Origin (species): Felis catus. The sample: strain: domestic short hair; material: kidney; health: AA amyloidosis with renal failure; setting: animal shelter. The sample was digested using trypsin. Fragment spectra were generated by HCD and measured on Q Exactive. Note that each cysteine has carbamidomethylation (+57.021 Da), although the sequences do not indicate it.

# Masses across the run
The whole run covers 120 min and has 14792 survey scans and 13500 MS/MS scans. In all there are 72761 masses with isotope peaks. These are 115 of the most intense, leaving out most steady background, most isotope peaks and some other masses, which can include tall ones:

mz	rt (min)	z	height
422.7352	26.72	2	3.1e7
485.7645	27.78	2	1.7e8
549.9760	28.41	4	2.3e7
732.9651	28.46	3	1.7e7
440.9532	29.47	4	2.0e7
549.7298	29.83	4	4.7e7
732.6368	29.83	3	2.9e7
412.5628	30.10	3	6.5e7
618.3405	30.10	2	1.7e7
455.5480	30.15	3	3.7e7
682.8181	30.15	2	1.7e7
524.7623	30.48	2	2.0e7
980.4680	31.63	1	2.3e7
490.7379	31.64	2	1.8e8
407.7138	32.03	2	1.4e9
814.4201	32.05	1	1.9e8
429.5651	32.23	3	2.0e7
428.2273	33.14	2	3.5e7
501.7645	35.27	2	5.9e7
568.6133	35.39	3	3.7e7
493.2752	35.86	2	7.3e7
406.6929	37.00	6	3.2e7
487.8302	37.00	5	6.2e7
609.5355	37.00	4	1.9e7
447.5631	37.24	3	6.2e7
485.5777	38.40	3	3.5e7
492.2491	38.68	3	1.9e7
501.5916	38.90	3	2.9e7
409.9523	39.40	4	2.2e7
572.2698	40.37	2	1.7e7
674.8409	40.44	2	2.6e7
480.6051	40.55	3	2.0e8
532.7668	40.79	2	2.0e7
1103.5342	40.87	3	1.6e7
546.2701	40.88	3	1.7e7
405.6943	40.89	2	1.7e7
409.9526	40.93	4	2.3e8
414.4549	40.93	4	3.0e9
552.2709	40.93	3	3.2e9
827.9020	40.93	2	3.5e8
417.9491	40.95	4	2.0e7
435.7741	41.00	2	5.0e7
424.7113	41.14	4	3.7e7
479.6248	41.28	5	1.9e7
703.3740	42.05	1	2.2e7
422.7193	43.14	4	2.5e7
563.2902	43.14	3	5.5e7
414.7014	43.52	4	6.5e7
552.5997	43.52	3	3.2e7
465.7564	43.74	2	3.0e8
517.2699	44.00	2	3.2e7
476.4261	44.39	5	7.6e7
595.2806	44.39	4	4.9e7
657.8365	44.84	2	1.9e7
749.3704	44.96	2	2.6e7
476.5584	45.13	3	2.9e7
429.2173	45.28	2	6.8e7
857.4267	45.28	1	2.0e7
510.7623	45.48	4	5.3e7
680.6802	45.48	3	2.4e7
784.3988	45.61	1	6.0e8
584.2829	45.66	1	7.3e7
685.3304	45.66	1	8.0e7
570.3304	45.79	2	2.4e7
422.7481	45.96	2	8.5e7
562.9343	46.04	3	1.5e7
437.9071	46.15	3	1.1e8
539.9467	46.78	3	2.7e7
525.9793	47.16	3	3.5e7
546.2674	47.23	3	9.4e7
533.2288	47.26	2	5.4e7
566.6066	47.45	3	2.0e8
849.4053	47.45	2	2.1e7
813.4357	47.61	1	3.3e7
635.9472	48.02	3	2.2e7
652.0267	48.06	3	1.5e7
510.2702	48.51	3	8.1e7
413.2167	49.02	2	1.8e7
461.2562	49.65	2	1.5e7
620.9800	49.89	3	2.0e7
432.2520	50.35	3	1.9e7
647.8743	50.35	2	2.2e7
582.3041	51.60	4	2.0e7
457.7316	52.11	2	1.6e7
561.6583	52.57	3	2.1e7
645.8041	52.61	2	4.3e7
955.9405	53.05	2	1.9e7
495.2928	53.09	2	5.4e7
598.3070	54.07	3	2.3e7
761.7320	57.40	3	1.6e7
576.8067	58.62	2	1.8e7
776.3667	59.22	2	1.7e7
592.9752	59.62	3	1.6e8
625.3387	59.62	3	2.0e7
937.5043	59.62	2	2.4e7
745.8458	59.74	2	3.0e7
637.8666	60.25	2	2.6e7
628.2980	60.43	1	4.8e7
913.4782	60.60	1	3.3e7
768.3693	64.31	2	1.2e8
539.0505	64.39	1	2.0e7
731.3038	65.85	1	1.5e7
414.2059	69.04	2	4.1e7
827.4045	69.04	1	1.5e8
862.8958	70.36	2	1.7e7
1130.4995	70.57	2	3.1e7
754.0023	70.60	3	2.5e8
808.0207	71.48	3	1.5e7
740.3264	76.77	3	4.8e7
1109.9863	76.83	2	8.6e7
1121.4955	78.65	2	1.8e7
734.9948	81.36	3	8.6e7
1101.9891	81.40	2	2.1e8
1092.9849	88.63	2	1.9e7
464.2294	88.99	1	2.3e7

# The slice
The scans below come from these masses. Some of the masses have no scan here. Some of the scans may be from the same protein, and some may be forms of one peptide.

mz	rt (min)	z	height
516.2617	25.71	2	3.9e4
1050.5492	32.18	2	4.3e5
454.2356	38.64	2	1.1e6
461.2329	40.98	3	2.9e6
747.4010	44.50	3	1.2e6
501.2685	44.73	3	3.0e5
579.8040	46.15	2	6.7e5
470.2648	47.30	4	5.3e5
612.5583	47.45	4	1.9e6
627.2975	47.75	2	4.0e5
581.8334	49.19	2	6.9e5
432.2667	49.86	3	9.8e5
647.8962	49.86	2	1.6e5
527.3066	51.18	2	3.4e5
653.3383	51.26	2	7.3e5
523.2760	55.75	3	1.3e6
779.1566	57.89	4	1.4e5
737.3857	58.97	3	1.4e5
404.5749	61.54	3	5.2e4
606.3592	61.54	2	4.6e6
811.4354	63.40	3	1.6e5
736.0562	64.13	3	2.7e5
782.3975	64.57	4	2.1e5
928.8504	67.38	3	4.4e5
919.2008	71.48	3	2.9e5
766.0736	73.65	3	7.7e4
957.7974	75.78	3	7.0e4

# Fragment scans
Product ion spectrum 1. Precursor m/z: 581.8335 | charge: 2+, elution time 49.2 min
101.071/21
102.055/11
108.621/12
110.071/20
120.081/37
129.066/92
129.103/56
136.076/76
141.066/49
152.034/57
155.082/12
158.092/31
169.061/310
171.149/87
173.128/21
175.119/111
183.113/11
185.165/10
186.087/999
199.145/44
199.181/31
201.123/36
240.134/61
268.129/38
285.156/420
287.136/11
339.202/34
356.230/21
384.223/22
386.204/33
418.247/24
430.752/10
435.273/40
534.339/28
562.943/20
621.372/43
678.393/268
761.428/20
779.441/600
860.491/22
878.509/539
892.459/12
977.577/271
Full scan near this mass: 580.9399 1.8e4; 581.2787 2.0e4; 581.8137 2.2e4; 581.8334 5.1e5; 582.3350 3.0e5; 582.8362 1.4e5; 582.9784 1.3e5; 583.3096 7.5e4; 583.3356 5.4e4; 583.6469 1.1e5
Best candidate: GQVVTGSVFLR
Confidence: 99%
From: C4a anaphylatoxin (A0ABI7YU38)
Labelled peaks:
175.119  y1+ +R
435.273  y3+ +FL
534.339  y4+ +V
621.372  y5+ +S
678.393  y6+ +G
779.441  y7+ +T
878.509  y8+ +V
977.577  y9+ +V
186.087  b2+ +GQ
285.156  b3+ +V
384.223  b4+ +V
418.247  y3-NH3+
761.428  y7-H2O+
860.491  y8-H2O+
430.752  y8-H2O++
169.061  b2-NH3+
268.129  b3-NH3+
158.092  a2+
356.230  a4+
171.149  VV-CO internal
173.128  VT-CO internal
183.113  VT-H2O internal
199.145  VV internal
201.123  VT internal
101.071  imm. Q
120.081  imm. F

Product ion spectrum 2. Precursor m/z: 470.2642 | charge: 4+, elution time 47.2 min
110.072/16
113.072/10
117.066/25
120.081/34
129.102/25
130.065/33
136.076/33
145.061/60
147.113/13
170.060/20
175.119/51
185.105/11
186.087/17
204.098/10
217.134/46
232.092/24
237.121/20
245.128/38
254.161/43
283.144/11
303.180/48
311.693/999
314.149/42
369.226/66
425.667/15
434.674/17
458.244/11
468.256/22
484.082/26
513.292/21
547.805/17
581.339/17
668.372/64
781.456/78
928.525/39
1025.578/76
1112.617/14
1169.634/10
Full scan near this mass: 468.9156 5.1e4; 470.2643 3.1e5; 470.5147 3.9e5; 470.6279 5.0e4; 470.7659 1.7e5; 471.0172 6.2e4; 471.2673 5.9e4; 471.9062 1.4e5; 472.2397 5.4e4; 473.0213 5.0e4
Best candidate: SGSPFLSIVRPDPRPPR
Confidence: 90%
From: C4a anaphylatoxin (A0ABI7YU38)
Labelled peaks:
175.119  y1+ +R
369.226  y3+ +PP
311.693  y5++ +PR
145.061  b2+ +SG
232.092  b3+ +S
254.161  y2-H2O+
303.180  y5-NH3++
117.066  a2+
204.098  a3+
217.134  PF-CO internal
245.128  PF internal
468.256  VRPD internal
120.081  imm. F

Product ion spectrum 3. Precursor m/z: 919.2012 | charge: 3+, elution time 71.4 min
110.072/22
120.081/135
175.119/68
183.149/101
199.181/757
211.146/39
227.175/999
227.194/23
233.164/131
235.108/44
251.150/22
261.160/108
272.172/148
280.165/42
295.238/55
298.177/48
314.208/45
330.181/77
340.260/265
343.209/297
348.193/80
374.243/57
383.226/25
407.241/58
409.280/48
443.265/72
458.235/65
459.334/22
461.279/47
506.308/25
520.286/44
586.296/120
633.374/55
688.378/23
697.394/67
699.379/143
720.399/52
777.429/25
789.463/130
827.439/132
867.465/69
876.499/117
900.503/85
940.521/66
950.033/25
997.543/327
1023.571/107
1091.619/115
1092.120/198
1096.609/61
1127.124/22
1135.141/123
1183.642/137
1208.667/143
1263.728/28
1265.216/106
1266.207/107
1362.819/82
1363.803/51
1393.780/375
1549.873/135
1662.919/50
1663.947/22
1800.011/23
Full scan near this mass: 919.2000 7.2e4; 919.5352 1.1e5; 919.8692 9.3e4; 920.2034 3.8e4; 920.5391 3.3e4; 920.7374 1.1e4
Best candidate: LLLFSPSVVHLGVPLSVGLQLQDAPR
Confidence: 99%
From: C4a anaphylatoxin (A0ABI7YU38)
Labelled peaks:
175.119  y1+ +R
272.172  y2+ +P
343.209  y3+ +A
458.235  y4+ +D
586.296  y5+ +Q
699.379  y6+ +L
827.439  y7+ +Q
940.521  y8+ +L
997.543  y9+ +G
1096.609  y10+ +V
1183.642  y11+ +S
1393.780  y13+ +PL
697.394  y13++
1549.873  y15+ +GV
1800.011  y17+ +HL
900.503  y17++
1091.619  y21++
1135.141  y22++ +S
1208.667  y23++ +F
1265.216  y24++ +L
227.175  b2+ +LL
340.260  b3+ +L
1362.819  b13+
199.181  a2+
183.149  PL-CO internal
211.146  PL internal
233.164  LF-CO internal
235.108  FS internal
251.150  HL internal
261.160  LF internal
280.165  PLS-H2O internal
298.177  PLS internal
330.181  LFS-H2O internal
348.193  LFS internal
374.243  LLF internal
383.226  PSVV internal
407.241  VHLG internal
461.279  LLFS internal
520.286  PSVVH internal
633.374  PSVVHL internal
110.072  imm. H
120.081  imm. F
1092.120  y21++ iso1

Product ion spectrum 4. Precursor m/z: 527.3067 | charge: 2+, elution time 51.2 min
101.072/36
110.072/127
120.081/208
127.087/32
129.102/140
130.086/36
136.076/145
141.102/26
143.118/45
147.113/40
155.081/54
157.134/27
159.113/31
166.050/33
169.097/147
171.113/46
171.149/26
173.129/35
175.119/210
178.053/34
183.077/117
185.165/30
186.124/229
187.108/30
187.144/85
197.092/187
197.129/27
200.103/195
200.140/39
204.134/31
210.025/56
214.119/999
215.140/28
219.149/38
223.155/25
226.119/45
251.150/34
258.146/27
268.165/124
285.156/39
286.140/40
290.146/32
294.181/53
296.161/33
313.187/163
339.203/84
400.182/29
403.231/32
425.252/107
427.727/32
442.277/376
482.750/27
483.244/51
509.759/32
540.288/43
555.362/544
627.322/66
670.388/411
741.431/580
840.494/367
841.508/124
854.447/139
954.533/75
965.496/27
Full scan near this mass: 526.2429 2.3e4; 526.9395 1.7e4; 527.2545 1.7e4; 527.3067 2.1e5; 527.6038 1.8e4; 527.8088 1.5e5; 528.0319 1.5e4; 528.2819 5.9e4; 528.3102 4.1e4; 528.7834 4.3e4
Best candidate: VNVADLPGLR
Confidence: 99%
From: C4a anaphylatoxin (A0ABI7YU38)
Labelled peaks:
175.119  y1+ +R
442.277  y4+ +PGL
555.362  y5+ +L
670.388  y6+ +D
741.431  y7+ +A
840.494  y8+ +V
954.533  y9+ +N
214.119  b2+ +VN
313.187  b3+ +V
425.252  y4-NH3+
197.092  b2-NH3+
296.161  b3-NH3+
186.124  a2+
127.087  PG-CO internal
143.118  VA-CO internal
155.081  PG internal
171.113  VA internal
268.165  LPG internal
285.156  NVA internal
286.140  VAD internal
400.182  NVAD internal

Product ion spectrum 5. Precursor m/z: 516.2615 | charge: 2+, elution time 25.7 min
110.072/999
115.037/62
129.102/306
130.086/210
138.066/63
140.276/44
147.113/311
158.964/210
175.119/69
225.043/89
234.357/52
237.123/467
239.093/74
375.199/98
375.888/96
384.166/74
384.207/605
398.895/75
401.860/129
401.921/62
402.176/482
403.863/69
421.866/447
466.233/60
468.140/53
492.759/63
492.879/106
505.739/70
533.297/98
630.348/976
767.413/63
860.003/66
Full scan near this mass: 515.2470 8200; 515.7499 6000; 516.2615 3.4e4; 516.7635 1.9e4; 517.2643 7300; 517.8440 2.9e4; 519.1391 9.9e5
Best candidate: TYHPGETVK
Confidence: 98%
From: C4a anaphylatoxin (A0ABI7YU38)
Labelled peaks:
147.113  y1+ +K
533.297  y5+
630.348  y6+ +P
767.413  y7+ +H
384.207  y7++
402.176  b3+ +TYH
129.102  y1-H2O+
130.086  y1-NH3+
375.199  y7-H2O++
384.166  b3-H2O+
237.123  a2+
110.072  imm. H

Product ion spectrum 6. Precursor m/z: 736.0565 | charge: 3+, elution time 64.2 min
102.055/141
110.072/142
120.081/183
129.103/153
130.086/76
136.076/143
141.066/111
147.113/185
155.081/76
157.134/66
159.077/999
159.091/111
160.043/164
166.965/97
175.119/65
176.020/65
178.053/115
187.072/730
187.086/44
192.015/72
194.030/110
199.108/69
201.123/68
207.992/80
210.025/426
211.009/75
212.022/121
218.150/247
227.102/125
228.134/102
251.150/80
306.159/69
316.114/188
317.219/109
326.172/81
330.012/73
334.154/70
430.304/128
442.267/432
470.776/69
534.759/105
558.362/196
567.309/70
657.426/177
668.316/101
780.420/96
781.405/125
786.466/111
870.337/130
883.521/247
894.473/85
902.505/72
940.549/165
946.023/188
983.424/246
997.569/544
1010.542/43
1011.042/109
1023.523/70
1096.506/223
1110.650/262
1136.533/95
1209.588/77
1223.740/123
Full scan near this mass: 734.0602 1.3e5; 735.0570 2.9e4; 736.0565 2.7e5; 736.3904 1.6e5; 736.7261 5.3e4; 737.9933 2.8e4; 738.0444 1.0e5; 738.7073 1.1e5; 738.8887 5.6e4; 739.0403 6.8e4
Best candidate: DAESCGLHLLLGGPEVQLVAK
Confidence: 99%
From: C4a anaphylatoxin (A0ABI7YU38)
Labelled peaks:
147.113  y1+ +K
218.150  y2+ +A
317.219  y3+ +V
430.304  y4+ +L
558.362  y5+ +Q
657.426  y6+ +V
786.466  y7+ +E
883.521  y8+ +P
442.267  y8++
940.549  y9+ +G
470.776  y9++
997.569  y10+ +G
1110.650  y11+ +L
1223.740  y12+ +L
902.505  y17++
946.023  y18++ +S
1010.542  y19++ +E
187.072  b2+ +DA
316.114  b3+ +E
870.337  b8+
983.424  b9+ +L
1096.506  b10+ +L
1209.588  b11+ +L
129.103  y1-H2O+
130.086  y1-NH3+
201.123  y2-NH3+
159.077  a2+
155.081  GP internal
199.108  PE-CO internal
227.102  PE internal
228.134  VQ internal
251.150  LH internal
326.172  PEV internal
567.309  PEVQL internal
102.055  imm. E
110.072  imm. H

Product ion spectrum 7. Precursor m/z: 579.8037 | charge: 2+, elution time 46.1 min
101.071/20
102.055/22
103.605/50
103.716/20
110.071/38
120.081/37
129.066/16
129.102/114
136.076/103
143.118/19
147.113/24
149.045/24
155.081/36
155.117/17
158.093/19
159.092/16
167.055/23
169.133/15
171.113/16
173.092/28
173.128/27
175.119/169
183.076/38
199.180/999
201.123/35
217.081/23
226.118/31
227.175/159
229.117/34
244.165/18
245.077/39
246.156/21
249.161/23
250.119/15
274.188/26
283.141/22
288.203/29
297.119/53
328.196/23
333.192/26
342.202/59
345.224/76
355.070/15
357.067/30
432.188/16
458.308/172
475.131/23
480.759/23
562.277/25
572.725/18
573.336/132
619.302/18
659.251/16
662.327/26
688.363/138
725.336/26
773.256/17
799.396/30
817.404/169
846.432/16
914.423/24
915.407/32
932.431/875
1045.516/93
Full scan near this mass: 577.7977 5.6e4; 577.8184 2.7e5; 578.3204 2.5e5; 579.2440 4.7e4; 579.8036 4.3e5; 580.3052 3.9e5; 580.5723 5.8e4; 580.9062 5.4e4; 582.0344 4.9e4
Best candidate: LIDEDDIAVR
Confidence: 99%
From: C4a anaphylatoxin (A0ABI7YU38)
Labelled peaks:
175.119  y1+ +R
274.188  y2+ +V
345.224  y3+ +A
458.308  y4+ +I
573.336  y5+ +D
688.363  y6+ +D
817.404  y7+ +E
932.431  y8+ +D
1045.516  y9+ +I
227.175  b2+ +LI
342.202  b3+ +D
158.093  y1-NH3+
328.196  y3-NH3+
799.396  y7-H2O+
914.423  y8-H2O+
915.407  y8-NH3+
199.180  a2+
143.118  AV-CO internal
171.113  AV internal
201.123  ID-CO internal
217.081  DE-CO internal
229.117  ID internal
245.077  DE internal
475.131  DEDD internal
102.055  imm. E

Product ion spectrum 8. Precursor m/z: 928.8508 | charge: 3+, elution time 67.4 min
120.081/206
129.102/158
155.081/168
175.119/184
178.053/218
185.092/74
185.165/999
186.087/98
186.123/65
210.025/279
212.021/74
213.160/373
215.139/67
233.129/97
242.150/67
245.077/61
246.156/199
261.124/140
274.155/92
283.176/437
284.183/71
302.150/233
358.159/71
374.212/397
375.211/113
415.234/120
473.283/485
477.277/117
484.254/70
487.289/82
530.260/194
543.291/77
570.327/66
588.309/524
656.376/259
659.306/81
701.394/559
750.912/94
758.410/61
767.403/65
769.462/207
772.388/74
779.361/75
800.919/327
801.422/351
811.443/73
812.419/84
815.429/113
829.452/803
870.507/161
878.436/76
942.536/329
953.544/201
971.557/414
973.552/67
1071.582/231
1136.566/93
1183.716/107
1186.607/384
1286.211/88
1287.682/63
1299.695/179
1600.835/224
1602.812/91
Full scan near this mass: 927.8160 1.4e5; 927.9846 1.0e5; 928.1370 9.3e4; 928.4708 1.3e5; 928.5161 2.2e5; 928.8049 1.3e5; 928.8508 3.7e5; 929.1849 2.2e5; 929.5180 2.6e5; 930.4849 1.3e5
Best candidate: IVPGKPYILTTPGFLDEIQLDVQAR at M+1
Confidence: 99%
From: C4a anaphylatoxin (A0ABI7YU38)
Labelled peaks:
175.119  y1+ +R
246.156  y2+ +A
374.212  y3+ +Q
473.283  y4+ +V
588.309  y5+ +D
701.394  y6+ +L
829.452  y7+ +Q
415.234  y7++
942.536  y8+ +I
1071.582  y9+ +E
1186.607  y10+ +D
1299.695  y11+ +L
1600.835  y14+ +PGF
800.919  y14++
213.160  b2+ +IV
1183.716  b11+
811.443  y7-H2O+
812.419  y7-NH3+
185.165  a2+
155.081  PG internal
186.123  GK internal
215.139  LT internal
233.129  PY-CO internal
242.150  IQ internal
245.077  DE internal
261.124  PY internal
283.176  PGK internal
302.150  PGF internal
358.159  LDE internal
487.289  PYIL internal
530.260  PGFLD internal
543.291  PGKPY internal
656.376  PGKPYI internal
659.306  PGFLDE internal
120.081  imm. F
801.422  y14++ iso1

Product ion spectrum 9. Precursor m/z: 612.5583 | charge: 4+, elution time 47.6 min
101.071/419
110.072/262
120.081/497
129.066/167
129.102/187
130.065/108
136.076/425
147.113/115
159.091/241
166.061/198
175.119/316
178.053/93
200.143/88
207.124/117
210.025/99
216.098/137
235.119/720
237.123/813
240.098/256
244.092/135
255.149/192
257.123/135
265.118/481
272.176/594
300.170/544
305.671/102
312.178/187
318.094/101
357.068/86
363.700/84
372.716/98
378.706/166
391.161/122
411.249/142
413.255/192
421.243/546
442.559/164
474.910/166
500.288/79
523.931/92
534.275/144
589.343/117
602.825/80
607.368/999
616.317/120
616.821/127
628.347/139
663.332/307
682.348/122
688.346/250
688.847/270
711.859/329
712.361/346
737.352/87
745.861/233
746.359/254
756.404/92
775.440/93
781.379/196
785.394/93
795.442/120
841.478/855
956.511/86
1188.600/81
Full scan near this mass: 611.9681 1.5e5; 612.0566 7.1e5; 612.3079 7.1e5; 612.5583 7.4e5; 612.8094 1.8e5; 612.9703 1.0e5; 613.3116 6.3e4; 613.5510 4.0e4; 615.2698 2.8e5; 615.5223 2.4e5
Best candidate: WLLSQQQADGSFQDPHPVVHR at M+2
Confidence: 99%
From: C4a anaphylatoxin (A0ABI7YU38)
Labelled peaks:
175.119  y1+ +R
312.178  y2+ +H
411.249  y3+ +V
607.368  y5+ +PV
372.716  y6++ +H
841.478  y7+ +P
421.243  y7++
956.511  y8+ +D
616.317  y10++ +FQ
688.346  y12++ +GS
745.861  y13++ +D
781.379  y14++ +A
300.170  b2+ +WL
413.255  b3+ +L
500.288  b4+ +S
628.347  b5+ +Q
756.404  b6+ +Q
534.275  y9-NH3++
737.352  y13-NH3++
272.176  a2+
207.124  PH-CO internal
216.098  SQ internal
235.119  PH internal
244.092  QD internal
257.123  QQ internal
391.161  FQD internal
101.071  imm. Q
110.072  imm. H
120.081  imm. F
159.091  imm. W
616.821  y10++ iso1
688.847  y12++ iso1
746.359  y13++ iso1

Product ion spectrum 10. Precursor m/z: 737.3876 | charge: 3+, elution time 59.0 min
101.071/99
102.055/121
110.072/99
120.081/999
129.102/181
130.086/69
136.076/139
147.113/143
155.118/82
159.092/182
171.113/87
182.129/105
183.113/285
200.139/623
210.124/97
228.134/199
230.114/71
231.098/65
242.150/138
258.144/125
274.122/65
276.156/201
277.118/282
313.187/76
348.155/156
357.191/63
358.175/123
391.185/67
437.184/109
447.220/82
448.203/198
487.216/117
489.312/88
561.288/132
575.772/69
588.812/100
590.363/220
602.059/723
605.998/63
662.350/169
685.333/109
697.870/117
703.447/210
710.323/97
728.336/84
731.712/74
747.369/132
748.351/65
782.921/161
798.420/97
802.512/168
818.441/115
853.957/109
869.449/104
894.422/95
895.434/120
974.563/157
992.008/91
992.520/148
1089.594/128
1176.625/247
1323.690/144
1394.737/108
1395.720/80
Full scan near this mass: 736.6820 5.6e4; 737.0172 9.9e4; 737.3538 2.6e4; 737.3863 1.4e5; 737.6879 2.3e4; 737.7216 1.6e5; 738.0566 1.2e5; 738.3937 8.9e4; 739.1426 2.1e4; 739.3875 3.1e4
Best candidate: QVFEAAGLAFSDGDVLTSVRK
Confidence: 99%
From: C4a anaphylatoxin (A0ABI7YU38)
Labelled peaks:
147.113  y1+ +K
489.312  y4+ +SVR
590.363  y5+ +T
703.447  y6+ +L
802.512  y7+ +V
974.563  y9+ +GD
1089.594  y10+ +D
1176.625  y11+ +S
588.812  y11++
1323.690  y12+ +F
662.350  y12++
1394.737  y13+ +A
697.870  y13++
782.921  y15++ +GL
818.441  y16++ +A
853.957  y17++ +A
992.008  y19++ +FE
228.134  b2+ +QV
129.102  y1-H2O+
130.086  y1-NH3+
210.124  b2-H2O+
357.191  b3-H2O+
358.175  b3-NH3+
487.216  b4-NH3+
685.333  b7-H2O+
798.420  b8-H2O+
869.449  b9-H2O+
101.071  a1+
200.139  a2+
731.712  parent-NH3+++
171.113  GL internal
242.150  AGL internal
277.118  FE internal
313.187  AAGL internal
348.155  FEA internal
102.055  imm. E
120.081  imm. F

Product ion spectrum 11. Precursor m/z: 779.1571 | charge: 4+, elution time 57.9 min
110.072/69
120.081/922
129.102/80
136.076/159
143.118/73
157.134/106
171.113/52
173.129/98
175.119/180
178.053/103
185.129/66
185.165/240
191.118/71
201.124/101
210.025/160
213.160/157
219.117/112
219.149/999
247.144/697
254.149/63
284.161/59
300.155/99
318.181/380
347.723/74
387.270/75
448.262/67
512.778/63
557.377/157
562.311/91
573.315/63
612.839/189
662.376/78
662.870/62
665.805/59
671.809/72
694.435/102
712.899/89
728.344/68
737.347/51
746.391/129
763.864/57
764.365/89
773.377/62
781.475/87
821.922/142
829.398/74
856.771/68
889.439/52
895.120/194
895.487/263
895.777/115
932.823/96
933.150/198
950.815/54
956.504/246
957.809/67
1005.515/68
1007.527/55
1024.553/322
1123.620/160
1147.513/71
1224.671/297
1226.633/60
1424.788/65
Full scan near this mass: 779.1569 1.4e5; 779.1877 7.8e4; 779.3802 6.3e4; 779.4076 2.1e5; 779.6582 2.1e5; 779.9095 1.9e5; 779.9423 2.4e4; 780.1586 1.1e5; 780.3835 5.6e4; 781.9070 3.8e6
Best candidate: VFALDQNMRPSTDTLTVTVENSHGLLVR
Confidence: 99%
From: C4a anaphylatoxin (A0ABI7YU38)
Labelled peaks:
175.119  y1+ +R
387.270  y3+ +LV
557.377  y5+ +GL
694.435  y6+ +H
347.723  y6++
781.475  y7+ +S
448.262  y8++ +N
1024.553  y9+ +E
512.778  y9++
1123.620  y10+ +V
562.311  y10++
1224.671  y11+ +T
612.839  y11++
662.376  y12++ +V
1424.788  y13+ +T
712.899  y13++
856.771  y23+++
895.120  y24+++ +D
932.823  y25+++ +L
956.504  y26+++ +A
1005.515  y27+++ +F
247.144  b2+ +VF
318.181  b3+ +A
1007.527  y9-NH3+
219.149  a2+
143.118  GL-CO internal
157.134  AL-CO internal
171.113  GL internal
173.129  TV-CO internal
185.129  AL internal
185.165  LV-CO internal
201.124  TV internal
213.160  LV internal
300.155  ALD internal
110.072  imm. H
120.081  imm. F
933.150  y25+++ iso1

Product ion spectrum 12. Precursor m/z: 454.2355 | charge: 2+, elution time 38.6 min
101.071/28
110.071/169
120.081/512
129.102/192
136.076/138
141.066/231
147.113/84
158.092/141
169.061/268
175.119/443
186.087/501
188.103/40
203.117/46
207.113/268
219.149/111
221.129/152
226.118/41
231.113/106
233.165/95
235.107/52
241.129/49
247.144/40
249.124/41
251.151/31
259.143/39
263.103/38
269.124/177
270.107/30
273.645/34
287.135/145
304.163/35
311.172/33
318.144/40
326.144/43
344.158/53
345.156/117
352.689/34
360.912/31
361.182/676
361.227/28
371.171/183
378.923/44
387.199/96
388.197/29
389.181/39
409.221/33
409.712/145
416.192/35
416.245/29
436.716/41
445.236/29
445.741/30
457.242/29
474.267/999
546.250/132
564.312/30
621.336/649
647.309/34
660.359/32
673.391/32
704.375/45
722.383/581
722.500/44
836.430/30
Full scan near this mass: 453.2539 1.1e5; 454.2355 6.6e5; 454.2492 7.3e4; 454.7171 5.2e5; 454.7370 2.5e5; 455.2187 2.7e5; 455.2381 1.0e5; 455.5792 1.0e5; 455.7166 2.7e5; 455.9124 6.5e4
Best candidate: ANTFLGER
Confidence: 99%
From: C4a anaphylatoxin (A0ABI7YU38)
Labelled peaks:
175.119  y1+ +R
304.163  y2+ +E
361.182  y3+ +G
474.267  y4+ +L
621.336  y5+ +F
311.172  y5++
722.383  y6+ +T
836.430  y7+ +N
186.087  b2+ +AN
287.135  b3+ +T
344.158  y3-NH3+
457.242  y4-NH3+
704.375  y6-H2O+
352.689  y6-H2O++
409.712  y7-H2O++
169.061  b2-NH3+
269.124  b3-H2O+
270.107  b3-NH3+
416.192  b4-H2O+
158.092  a2+
259.143  a3+
221.129  TF-CO internal
231.113  TF-H2O internal
249.124  TF internal
120.081  imm. F

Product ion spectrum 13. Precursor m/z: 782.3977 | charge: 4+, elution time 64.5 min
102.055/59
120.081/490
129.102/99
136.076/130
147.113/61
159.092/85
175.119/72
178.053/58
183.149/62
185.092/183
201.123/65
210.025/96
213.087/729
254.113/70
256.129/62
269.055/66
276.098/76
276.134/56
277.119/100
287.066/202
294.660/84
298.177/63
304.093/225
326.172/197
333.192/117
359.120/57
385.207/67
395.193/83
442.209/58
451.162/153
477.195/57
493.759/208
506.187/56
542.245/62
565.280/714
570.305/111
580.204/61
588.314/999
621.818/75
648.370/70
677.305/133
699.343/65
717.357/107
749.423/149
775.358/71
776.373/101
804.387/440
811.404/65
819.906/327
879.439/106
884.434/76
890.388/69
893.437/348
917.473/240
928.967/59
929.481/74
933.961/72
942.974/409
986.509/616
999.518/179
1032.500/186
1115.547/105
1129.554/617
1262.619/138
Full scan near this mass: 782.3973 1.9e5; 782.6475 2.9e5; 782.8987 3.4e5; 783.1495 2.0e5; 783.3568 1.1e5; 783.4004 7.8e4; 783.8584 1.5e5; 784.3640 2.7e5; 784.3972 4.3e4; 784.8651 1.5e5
Best candidate: KKEVYTPSSLFQDDFVIPDISEPGTWK
Confidence: 99%
From: C4a anaphylatoxin (A0ABI7YU38)
Labelled peaks:
147.113  y1+ +K
333.192  y2+ +W
588.314  y5+ +PGT
294.660  y5++
717.357  y6+ +E
804.387  y7+ +S
917.473  y8+ +I
1032.500  y9+ +D
1129.554  y10+ +P
565.280  y10++
621.818  y11++ +I
129.102  b2++ +KK
648.370  b5+ +EVY
749.423  b6+ +T
819.906  b14++
893.437  b15++ +F
942.974  b16++ +V
999.518  b17++ +I
879.439  b23+++
570.305  y5-H2O+
699.343  y6-H2O+
884.434  b15-H2O++
933.961  b16-H2O++
185.092  PS internal
201.123  SL internal
213.087  PD internal
256.129  PGT internal
276.134  FQ internal
326.172  IPD internal
359.120  QDD internal
385.207  PSSL internal
442.209  PGTW internal
477.195  DDFV internal
506.187  FQDD internal
542.245  PDISE internal
102.055  imm. E
120.081  imm. F
136.076  imm. Y
159.092  imm. W

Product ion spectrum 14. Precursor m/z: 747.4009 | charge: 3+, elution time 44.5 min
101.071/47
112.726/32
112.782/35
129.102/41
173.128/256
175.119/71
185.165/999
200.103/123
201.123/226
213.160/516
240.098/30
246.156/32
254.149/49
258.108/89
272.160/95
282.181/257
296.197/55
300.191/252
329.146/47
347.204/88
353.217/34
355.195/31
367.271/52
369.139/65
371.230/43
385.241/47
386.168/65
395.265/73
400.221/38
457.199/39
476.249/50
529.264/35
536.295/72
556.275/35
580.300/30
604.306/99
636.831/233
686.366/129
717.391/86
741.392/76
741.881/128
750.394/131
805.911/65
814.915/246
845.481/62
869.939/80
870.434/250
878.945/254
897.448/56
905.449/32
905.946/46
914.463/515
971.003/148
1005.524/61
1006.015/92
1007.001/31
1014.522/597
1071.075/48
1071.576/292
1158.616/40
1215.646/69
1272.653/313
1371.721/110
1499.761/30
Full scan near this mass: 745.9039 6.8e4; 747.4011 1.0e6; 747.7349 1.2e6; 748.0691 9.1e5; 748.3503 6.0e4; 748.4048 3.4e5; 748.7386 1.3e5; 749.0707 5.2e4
Best candidate: VLSLAQEQVGGSPEKLQETAR
Confidence: 99%
From: C4a anaphylatoxin (A0ABI7YU38)
Labelled peaks:
175.119  y1+ +R
246.156  y2+ +A
347.204  y3+ +T
476.249  y4+ +E
604.306  y5+ +Q
717.391  y6+ +L
845.481  y7+ +K
1071.576  y9+ +PE
536.295  y9++
1158.616  y10+ +S
1272.653  y12+ +GG
636.831  y12++
1371.721  y13+ +V
686.366  y13++
750.394  y14++ +Q
814.915  y15++ +E
878.945  y16++ +Q
914.463  y17++ +A
971.003  y18++ +L
1014.522  y19++ +S
213.160  b2+ +VL
300.191  b3+ +S
741.881  y14-NH3++
805.911  y15-H2O++
869.939  y16-H2O++
870.434  y16-NH3++
905.449  y17-H2O++
905.946  y17-NH3++
1005.524  y19-H2O++
1006.015  y19-NH3++
282.181  b3-H2O+
395.265  b4-H2O+
185.165  a2+
741.392  parent-H2O+++
173.128  LS-CO internal
200.103  AQ internal
201.123  LS internal
240.098  QE-H2O internal
254.149  SLA-H2O internal
258.108  QE internal
272.160  SLA internal
329.146  AQE internal
353.217  EKL-H2O internal
355.195  PEK internal
371.230  EKL internal
386.168  QEQ internal
400.221  SLAQ internal
101.071  imm. Q

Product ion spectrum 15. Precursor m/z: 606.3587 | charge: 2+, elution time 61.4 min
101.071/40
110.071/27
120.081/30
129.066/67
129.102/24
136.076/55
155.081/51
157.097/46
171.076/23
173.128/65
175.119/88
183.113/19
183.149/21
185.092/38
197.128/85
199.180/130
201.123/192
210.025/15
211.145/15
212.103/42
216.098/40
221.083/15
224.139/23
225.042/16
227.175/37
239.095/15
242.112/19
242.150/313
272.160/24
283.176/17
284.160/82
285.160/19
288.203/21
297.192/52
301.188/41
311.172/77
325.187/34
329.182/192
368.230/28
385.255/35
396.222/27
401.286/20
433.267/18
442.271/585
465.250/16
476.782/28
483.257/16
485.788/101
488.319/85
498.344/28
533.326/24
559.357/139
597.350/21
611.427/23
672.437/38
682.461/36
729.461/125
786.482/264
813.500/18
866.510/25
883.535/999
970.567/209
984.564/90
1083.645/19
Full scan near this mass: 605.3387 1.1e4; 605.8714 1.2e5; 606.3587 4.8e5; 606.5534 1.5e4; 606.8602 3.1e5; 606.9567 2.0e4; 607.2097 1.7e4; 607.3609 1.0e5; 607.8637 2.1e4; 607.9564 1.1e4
Best candidate: GALSPGGLASLLR
Confidence: 99%
From: C4a anaphylatoxin (A0ABI7YU38)
Labelled peaks:
175.119  y1+ +R
288.203  y2+ +L
401.286  y3+ +L
488.319  y4+ +S
559.357  y5+ +A
672.437  y6+ +L
729.461  y7+ +G
786.482  y8+ +G
883.535  y9+ +P
442.271  y9++
970.567  y10+ +S
485.788  y10++
1083.645  y11+ +L
129.066  b2+ +GA
242.150  b3+ +L
329.182  b4+ +S
483.257  b6+ +PG
866.510  y9-NH3+
433.267  y9-H2O++
476.782  y10-H2O++
533.326  y11-H2O++
224.139  b3-H2O+
311.172  b4-H2O+
465.250  b6-H2O+
101.071  a2+
301.188  a4+
597.350  parent-H2O++
155.081  PG internal
157.097  SP-CO internal
173.128  LS-CO internal
183.113  LS-H2O internal
185.092  SP internal
201.123  LS internal
212.103  PGG internal
242.112  SPG internal
272.160  ALS internal
325.187  PGGL internal
396.222  PGGLA internal
Probably co-isolated: LIGNMALLPIR [z=2] - b2+ 227.175, y3+ 385.255, y5+ 611.427, y6+ 682.461, y7+ 813.500, y9+ 984.564

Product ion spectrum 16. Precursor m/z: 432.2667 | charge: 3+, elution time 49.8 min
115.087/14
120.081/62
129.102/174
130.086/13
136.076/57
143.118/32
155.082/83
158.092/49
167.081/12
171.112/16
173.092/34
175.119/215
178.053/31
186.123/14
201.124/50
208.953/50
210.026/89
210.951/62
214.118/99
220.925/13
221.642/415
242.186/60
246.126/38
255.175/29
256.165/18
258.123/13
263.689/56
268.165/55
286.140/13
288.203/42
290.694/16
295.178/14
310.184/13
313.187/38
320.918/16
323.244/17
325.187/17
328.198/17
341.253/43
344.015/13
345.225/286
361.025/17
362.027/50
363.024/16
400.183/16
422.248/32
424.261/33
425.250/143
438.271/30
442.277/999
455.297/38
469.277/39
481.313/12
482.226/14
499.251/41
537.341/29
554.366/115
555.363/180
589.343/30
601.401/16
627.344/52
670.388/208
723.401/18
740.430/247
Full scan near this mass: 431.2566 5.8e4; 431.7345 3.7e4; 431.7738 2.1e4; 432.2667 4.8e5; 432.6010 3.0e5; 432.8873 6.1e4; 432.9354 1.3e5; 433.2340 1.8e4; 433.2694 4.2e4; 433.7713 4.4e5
Against scan 4, the neutral mass is about 241.18 Da heavier. Recurring here: that scan's y1+, y4+, y5+ and y6+. Moved by the same mass: that scan's b2+ to 455.297 (b4+ here), b3+ to 554.366 (b5+ here).
Best candidate: LKVNVADLPGLR
Confidence: 98%
From: C4a anaphylatoxin (A0ABI7YU38)
Labelled peaks:
175.119  y1+ +R
288.203  y2+ +L
345.225  y3+ +G
442.277  y4+ +P
221.642  y4++
555.363  y5+ +L
670.388  y6+ +D
242.186  b2+ +LK
341.253  b3+ +V
455.297  b4+ +N
554.366  b5+ +V
740.430  b7+ +AD
158.092  y1-NH3+
328.198  y3-NH3+
425.250  y4-NH3+
323.244  b3-H2O+
438.271  b4-NH3+
537.341  b5-NH3+
723.401  b7-NH3+
143.118  VA-CO internal
155.082  PG internal
171.112  VA internal
186.123  VN-CO internal
214.118  VN internal
268.165  LPG internal
286.140  VAD internal
313.187  VNV internal
400.183  NVAD internal

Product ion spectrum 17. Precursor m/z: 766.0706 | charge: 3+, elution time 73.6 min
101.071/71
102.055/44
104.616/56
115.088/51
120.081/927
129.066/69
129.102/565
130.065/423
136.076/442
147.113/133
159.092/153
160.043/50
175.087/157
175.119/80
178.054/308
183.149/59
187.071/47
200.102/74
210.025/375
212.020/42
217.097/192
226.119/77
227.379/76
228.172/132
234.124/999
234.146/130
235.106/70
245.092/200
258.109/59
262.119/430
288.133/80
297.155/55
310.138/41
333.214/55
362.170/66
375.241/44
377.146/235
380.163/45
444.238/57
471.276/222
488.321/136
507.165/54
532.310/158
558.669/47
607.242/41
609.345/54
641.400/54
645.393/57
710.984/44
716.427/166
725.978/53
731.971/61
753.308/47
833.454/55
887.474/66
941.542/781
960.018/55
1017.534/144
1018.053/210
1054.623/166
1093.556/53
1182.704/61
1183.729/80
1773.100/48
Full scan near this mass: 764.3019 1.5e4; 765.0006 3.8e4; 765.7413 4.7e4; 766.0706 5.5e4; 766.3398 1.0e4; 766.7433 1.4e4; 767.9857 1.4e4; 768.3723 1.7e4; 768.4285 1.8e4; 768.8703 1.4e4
Best candidate: NFDFEDVFVKIPQAIAQVSK at M+1
Confidence: 99%
From: NADH dehydrogenase [ubiquinone] 1 alpha subcomplex subunit 9, mitochondrial (NDUFA9, A0ABI7ZGA4)
Labelled peaks:
147.113  y1+ +K
234.146  y2+ +S
333.214  y3+ +V
532.310  y5+ +AQ
645.393  y6+ +I
716.427  y7+ +A
941.542  y9+ +PQ
471.276  y9++
1054.623  y10+ +I
641.400  y12++ +VK
262.119  b2+ +NF
377.146  b3+ +D
129.102  y1-H2O+
245.092  b2-NH3+
234.124  a2+
200.102  QA internal
226.119  PQ internal
228.172  VK internal
297.155  PQA internal
362.170  DVF internal
375.241  FVK internal
488.321  FVKI internal
101.071  imm. Q
102.055  imm. E
120.081  imm. F

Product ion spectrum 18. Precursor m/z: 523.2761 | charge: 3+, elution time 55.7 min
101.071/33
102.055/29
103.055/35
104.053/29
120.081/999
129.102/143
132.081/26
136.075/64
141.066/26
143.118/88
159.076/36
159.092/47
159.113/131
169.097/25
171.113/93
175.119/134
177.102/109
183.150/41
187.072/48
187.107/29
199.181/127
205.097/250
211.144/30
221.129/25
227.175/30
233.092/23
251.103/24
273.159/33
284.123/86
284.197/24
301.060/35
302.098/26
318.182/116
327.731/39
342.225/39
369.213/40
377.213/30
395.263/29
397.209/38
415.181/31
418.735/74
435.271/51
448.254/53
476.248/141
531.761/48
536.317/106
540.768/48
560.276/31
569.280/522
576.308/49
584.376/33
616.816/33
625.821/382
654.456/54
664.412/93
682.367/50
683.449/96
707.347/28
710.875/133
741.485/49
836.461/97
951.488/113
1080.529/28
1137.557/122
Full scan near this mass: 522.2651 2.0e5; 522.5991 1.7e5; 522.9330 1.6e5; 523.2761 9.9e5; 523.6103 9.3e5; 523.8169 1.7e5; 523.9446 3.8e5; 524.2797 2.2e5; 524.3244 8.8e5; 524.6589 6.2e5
Best candidate: FGLLGEDGDKTFLR
Confidence: 99%
From: C4a anaphylatoxin (A0ABI7YU38)
Labelled peaks:
175.119  y1+ +R
435.271  y3+ +FL
536.317  y4+ +T
664.412  y5+ +K
836.461  y7+ +GD
418.735  y7++
951.488  y8+ +D
476.248  y8++
1080.529  y9+ +E
540.768  y9++
1137.557  y10+ +G
569.280  y10++
625.821  y11++ +L
682.367  y12++ +L
710.875  y13++ +G
205.097  b2+ +FG
318.182  b3+ +L
531.761  y9-H2O++
560.276  y10-H2O++
616.816  y11-H2O++
177.102  a2+
143.118  GL-CO internal
159.076  GE-CO internal
171.113  GL internal
187.072  GE internal
199.181  LL-CO internal
227.175  LL internal
284.197  GLL internal
302.098  GED internal
415.181  LGED internal
102.055  imm. E
120.081  imm. F

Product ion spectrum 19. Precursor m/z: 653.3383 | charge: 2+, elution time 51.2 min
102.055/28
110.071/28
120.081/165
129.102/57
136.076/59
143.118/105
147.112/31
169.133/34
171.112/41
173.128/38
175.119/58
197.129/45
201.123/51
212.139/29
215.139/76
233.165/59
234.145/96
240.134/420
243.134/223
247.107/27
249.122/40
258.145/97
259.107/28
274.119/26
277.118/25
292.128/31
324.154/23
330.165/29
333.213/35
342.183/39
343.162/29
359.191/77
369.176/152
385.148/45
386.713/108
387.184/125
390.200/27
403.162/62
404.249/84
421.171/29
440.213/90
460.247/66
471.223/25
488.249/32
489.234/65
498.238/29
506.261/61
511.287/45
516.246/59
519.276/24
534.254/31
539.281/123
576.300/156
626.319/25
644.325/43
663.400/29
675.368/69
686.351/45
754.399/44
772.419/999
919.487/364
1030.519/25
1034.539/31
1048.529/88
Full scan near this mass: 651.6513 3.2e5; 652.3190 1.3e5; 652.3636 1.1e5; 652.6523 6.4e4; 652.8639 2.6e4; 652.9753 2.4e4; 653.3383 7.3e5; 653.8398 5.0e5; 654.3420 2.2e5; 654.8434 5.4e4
Best candidate: GSLEFPVGDAVSK
Confidence: 99%
From: C4a anaphylatoxin (A0ABI7YU38)
Labelled peaks:
147.112  y1+ +K
234.145  y2+ +S
333.213  y3+ +V
404.249  y4+ +A
519.276  y5+ +D
576.300  y6+ +G
675.368  y7+ +V
772.419  y8+ +P
386.713  y8++
919.487  y9+ +F
460.247  y9++
1048.529  y10+ +E
258.145  b3+ +GSL
387.184  b4+ +E
534.254  b5+ +F
129.102  y1-H2O+
1030.519  y10-H2O+
240.134  b3-H2O+
369.176  b4-H2O+
516.246  b5-H2O+
359.191  a4+
506.261  a5+
644.325  parent-H2O++
143.118  AV-CO internal
169.133  PV-CO internal
171.112  AV internal
173.128  SL-CO internal
197.129  PV internal
201.123  SL internal
215.139  LE-CO internal
243.134  LE internal
249.122  EF-CO internal
259.107  EF-H2O internal
277.118  EF internal
330.165  SLE internal
343.162  VGDA internal
390.200  LEF internal
440.213  PVGDA internal
539.281  PVGDAV internal
102.055  imm. E
120.081  imm. F

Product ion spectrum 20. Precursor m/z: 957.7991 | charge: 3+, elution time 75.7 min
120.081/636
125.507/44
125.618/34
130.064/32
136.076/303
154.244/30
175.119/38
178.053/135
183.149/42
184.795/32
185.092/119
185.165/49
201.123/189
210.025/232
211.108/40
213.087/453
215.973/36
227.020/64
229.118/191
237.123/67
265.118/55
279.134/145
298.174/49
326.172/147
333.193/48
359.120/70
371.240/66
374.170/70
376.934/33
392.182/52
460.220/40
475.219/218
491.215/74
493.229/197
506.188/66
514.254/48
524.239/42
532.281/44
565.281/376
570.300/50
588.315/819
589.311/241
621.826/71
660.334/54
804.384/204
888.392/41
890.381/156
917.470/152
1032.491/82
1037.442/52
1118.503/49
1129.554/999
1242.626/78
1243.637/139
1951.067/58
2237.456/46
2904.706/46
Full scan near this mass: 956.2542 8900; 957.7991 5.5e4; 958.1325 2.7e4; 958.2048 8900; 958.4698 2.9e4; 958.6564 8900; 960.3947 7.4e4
Best candidate: EVYTPSSLFQDDFVIPDISEPGTWK at M+1
Confidence: 90%
From: C4a anaphylatoxin (A0ABI7YU38)
Labelled peaks:
333.193  y2+ +WK
588.315  y5+ +PGT
804.384  y7+ +SE
917.470  y8+ +I
1032.491  y9+ +D
1129.554  y10+ +P
565.281  y10++
1242.626  y11+ +I
621.826  y11++
229.118  b2+ +EV
392.182  b3+ +Y
493.229  b4+ +T
570.300  y5-H2O+
211.108  b2-H2O+
374.170  b3-H2O+
475.219  b4-H2O+
201.123  a2+
185.092  PS internal
213.087  PD internal
237.123  YT-CO internal
265.118  YT internal
326.172  IPD internal
359.120  QDD internal
506.188  FQDD internal
532.281  PSSLF internal
660.334  PSSLFQ internal
120.081  imm. F
136.076  imm. Y
1243.637  y11+ iso1

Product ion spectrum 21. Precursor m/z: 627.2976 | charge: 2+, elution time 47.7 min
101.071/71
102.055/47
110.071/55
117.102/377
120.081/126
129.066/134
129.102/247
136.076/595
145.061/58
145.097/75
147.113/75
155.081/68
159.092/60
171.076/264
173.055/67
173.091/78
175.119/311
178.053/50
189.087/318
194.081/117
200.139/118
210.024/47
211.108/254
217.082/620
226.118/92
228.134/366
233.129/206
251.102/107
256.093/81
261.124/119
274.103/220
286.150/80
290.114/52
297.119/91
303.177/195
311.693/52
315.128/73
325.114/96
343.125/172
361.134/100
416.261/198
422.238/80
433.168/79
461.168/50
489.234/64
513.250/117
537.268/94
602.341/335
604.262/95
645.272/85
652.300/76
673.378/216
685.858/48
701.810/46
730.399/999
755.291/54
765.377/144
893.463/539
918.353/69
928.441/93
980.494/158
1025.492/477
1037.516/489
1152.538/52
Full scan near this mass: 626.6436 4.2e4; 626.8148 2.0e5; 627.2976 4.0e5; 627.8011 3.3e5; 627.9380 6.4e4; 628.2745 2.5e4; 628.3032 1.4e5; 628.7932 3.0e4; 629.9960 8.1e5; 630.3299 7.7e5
Best candidate: TDGSYGAWIQR
Confidence: 99%
From: C4a anaphylatoxin (A0ABI7YU38)
Labelled peaks:
175.119  y1+ +R
303.177  y2+ +Q
416.261  y3+ +I
602.341  y4+ +W
673.378  y5+ +A
730.399  y6+ +G
893.463  y7+ +Y
980.494  y8+ +S
1037.516  y9+ +G
1152.538  y10+ +D
217.082  b2+ +TD
274.103  b3+ +G
361.134  b4+ +S
286.150  y2-NH3+
256.093  b3-H2O+
343.125  b4-H2O+
189.087  a2+
129.066  GA internal
145.061  GS internal
173.055  DG internal
251.102  SY internal
101.071  imm. Q
136.076  imm. Y
159.092  imm. W
Probably co-isolated: VQPYLDDFQK [z=2] - y1+ 147.113, b2+ 228.134, y3+ 422.238, y4+ 537.268, y6+ 765.377, y7+ 928.441, y8+ 1025.492

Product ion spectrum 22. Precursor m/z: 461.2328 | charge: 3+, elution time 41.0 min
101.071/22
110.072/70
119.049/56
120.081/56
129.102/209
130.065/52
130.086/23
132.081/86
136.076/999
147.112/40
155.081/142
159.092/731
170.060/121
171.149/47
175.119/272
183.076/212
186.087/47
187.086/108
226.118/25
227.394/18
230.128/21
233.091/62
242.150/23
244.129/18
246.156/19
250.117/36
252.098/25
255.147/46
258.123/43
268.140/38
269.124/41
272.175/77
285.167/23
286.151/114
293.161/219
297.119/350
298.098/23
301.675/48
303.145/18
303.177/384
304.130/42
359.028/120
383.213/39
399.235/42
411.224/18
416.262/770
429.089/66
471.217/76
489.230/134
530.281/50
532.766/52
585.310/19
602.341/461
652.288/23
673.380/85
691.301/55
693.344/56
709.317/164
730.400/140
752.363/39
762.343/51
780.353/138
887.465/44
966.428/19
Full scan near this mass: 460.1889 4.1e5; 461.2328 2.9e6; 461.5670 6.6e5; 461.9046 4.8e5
Relative to scan 21, the neutral mass is about 128.10 Da heavier. Shared peaks include scan 21's y1+, y2+, y3+, y4+, y5+ and y6+. Moved by the same mass: scan 21's b4+ to 489.230 (b5+ here).
Best candidate: KTDGSYGAWIQR
Confidence: 98%
From: C4a anaphylatoxin (A0ABI7YU38)
Labelled peaks:
175.119  y1+ +R
303.177  y2+ +Q
416.262  y3+ +I
602.341  y4+ +W
301.675  y4++
673.380  y5+ +A
730.400  y6+ +G
489.230  b5+
652.288  b6+ +Y
709.317  b7+ +G
780.353  b8+ +A
966.428  b9+ +W
285.167  y2-H2O+
286.151  y2-NH3+
399.235  y3-NH3+
585.310  y4-NH3+
293.161  y4-NH3++
471.217  b5-H2O+
691.301  b7-H2O+
762.343  b8-H2O+
230.128  AW-CO internal
242.150  IQ internal
258.123  AW internal
101.071  imm. Q
136.076  imm. Y
159.092  imm. W

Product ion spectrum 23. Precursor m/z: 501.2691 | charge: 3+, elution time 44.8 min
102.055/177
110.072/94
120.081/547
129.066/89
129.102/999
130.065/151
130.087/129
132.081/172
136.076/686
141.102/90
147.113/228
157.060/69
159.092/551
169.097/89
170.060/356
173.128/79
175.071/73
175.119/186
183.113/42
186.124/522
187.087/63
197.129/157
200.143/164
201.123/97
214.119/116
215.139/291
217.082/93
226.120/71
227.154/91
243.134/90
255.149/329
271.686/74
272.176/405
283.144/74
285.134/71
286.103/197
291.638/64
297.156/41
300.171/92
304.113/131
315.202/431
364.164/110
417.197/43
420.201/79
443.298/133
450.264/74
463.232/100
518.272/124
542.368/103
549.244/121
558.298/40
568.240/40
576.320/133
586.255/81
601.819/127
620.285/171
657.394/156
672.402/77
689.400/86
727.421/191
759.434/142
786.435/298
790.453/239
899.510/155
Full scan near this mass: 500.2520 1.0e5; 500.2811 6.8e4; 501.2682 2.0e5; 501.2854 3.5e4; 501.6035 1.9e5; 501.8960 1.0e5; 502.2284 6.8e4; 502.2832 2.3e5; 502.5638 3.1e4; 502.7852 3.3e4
Best candidate: WLSSEIEDVKPAK
Confidence: 99%
From: NADH dehydrogenase [ubiquinone] 1 alpha subcomplex subunit 9, mitochondrial (NDUFA9, A0ABI7ZGA4)
Labelled peaks:
147.113  y1+ +K
315.202  y3+ +PA
443.298  y4+ +K
542.368  y5+ +V
271.686  y5++
657.394  y6+ +D
786.435  y7+ +E
899.510  y8+ +I
450.264  y8++
558.298  y10++ +SE
601.819  y11++ +S
300.171  b2+ +WL
129.102  y1-H2O+
130.087  y1-NH3+
201.123  y2-NH3+
272.176  a2+
286.103  SSE-H2O internal
304.113  SSE internal
417.197  LSSE internal
102.055  imm. E
159.092  imm. W

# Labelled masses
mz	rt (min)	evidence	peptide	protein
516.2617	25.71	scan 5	TYHPGETVK	C4a anaphylatoxin (A0ABI7YU38)
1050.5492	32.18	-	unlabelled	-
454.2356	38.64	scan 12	ANTFLGER	C4a anaphylatoxin (A0ABI7YU38)
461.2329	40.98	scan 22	KTDGSYGAWIQR	C4a anaphylatoxin (A0ABI7YU38)
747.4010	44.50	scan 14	VLSLAQEQVGGSPEKLQETAR	C4a anaphylatoxin (A0ABI7YU38)
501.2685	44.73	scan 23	WLSSEIEDVKPAK	NDUFA9
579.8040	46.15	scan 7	LIDEDDIAVR	C4a anaphylatoxin (A0ABI7YU38)
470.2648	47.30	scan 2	SGSPFLSIVRPDPRPPR	C4a anaphylatoxin (A0ABI7YU38)
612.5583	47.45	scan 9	WLLSQQQADGSFQDPHPVVHR at M+2	C4a anaphylatoxin (A0ABI7YU38)
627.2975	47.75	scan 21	TDGSYGAWIQR	C4a anaphylatoxin (A0ABI7YU38)
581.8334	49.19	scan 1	GQVVTGSVFLR	C4a anaphylatoxin (A0ABI7YU38)
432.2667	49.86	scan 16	LKVNVADLPGLR	C4a anaphylatoxin (A0ABI7YU38)
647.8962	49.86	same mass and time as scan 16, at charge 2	LKVNVADLPGLR	C4a anaphylatoxin (A0ABI7YU38)
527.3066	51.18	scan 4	VNVADLPGLR	C4a anaphylatoxin (A0ABI7YU38)
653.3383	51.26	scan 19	GSLEFPVGDAVSK	C4a anaphylatoxin (A0ABI7YU38)
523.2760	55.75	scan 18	FGLLGEDGDKTFLR	C4a anaphylatoxin (A0ABI7YU38)
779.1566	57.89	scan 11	VFALDQNMRPSTDTLTVTVENSHGLLVR	C4a anaphylatoxin (A0ABI7YU38)
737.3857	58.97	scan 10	QVFEAAGLAFSDGDVLTSVRK	C4a anaphylatoxin (A0ABI7YU38)
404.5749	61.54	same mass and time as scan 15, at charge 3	GALSPGGLASLLR	C4a anaphylatoxin (A0ABI7YU38)
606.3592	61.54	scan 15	GALSPGGLASLLR	C4a anaphylatoxin (A0ABI7YU38)
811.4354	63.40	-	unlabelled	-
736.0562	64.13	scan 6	DAESCGLHLLLGGPEVQLVAK	C4a anaphylatoxin (A0ABI7YU38)
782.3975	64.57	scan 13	KKEVYTPSSLFQDDFVIPDISEPGTWK	C4a anaphylatoxin (A0ABI7YU38)
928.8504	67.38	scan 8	IVPGKPYILTTPGFLDEIQLDVQAR at M+1	C4a anaphylatoxin (A0ABI7YU38)
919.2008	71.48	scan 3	LLLFSPSVVHLGVPLSVGLQLQDAPR	C4a anaphylatoxin (A0ABI7YU38)
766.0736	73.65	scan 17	NFDFEDVFVKIPQAIAQVSK at M+1	NDUFA9
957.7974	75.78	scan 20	EVYTPSSLFQDDFVIPDISEPGTWK at M+1	C4a anaphylatoxin (A0ABI7YU38)

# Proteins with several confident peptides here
- Scans 1, 2, 3, 4, 5, 6, 7, 8, 9, 10, 11, 12, 13, 14, 15, 16, 18, 19, 20, 21 and 22: 21 peptides of C4a anaphylatoxin (A0ABI7YU38). These scans cover residues 128-164, 198-218, 265-319, 350-374, 389-402, 431-442, 571-587, 684-692, 749-769, 870-879, 1021-1033, 1097-1109, 1165-1176, 1189-1230 and 1279-1286 of its 1848 residues.
- Scans 17 and 23: 2 peptides of NADH dehydrogenase [ubiquinone] 1 alpha subcomplex subunit 9, mitochondrial (NDUFA9, A0ABI7ZGA4). These scans cover residues 144-163 and 367-379 of its 383 residues.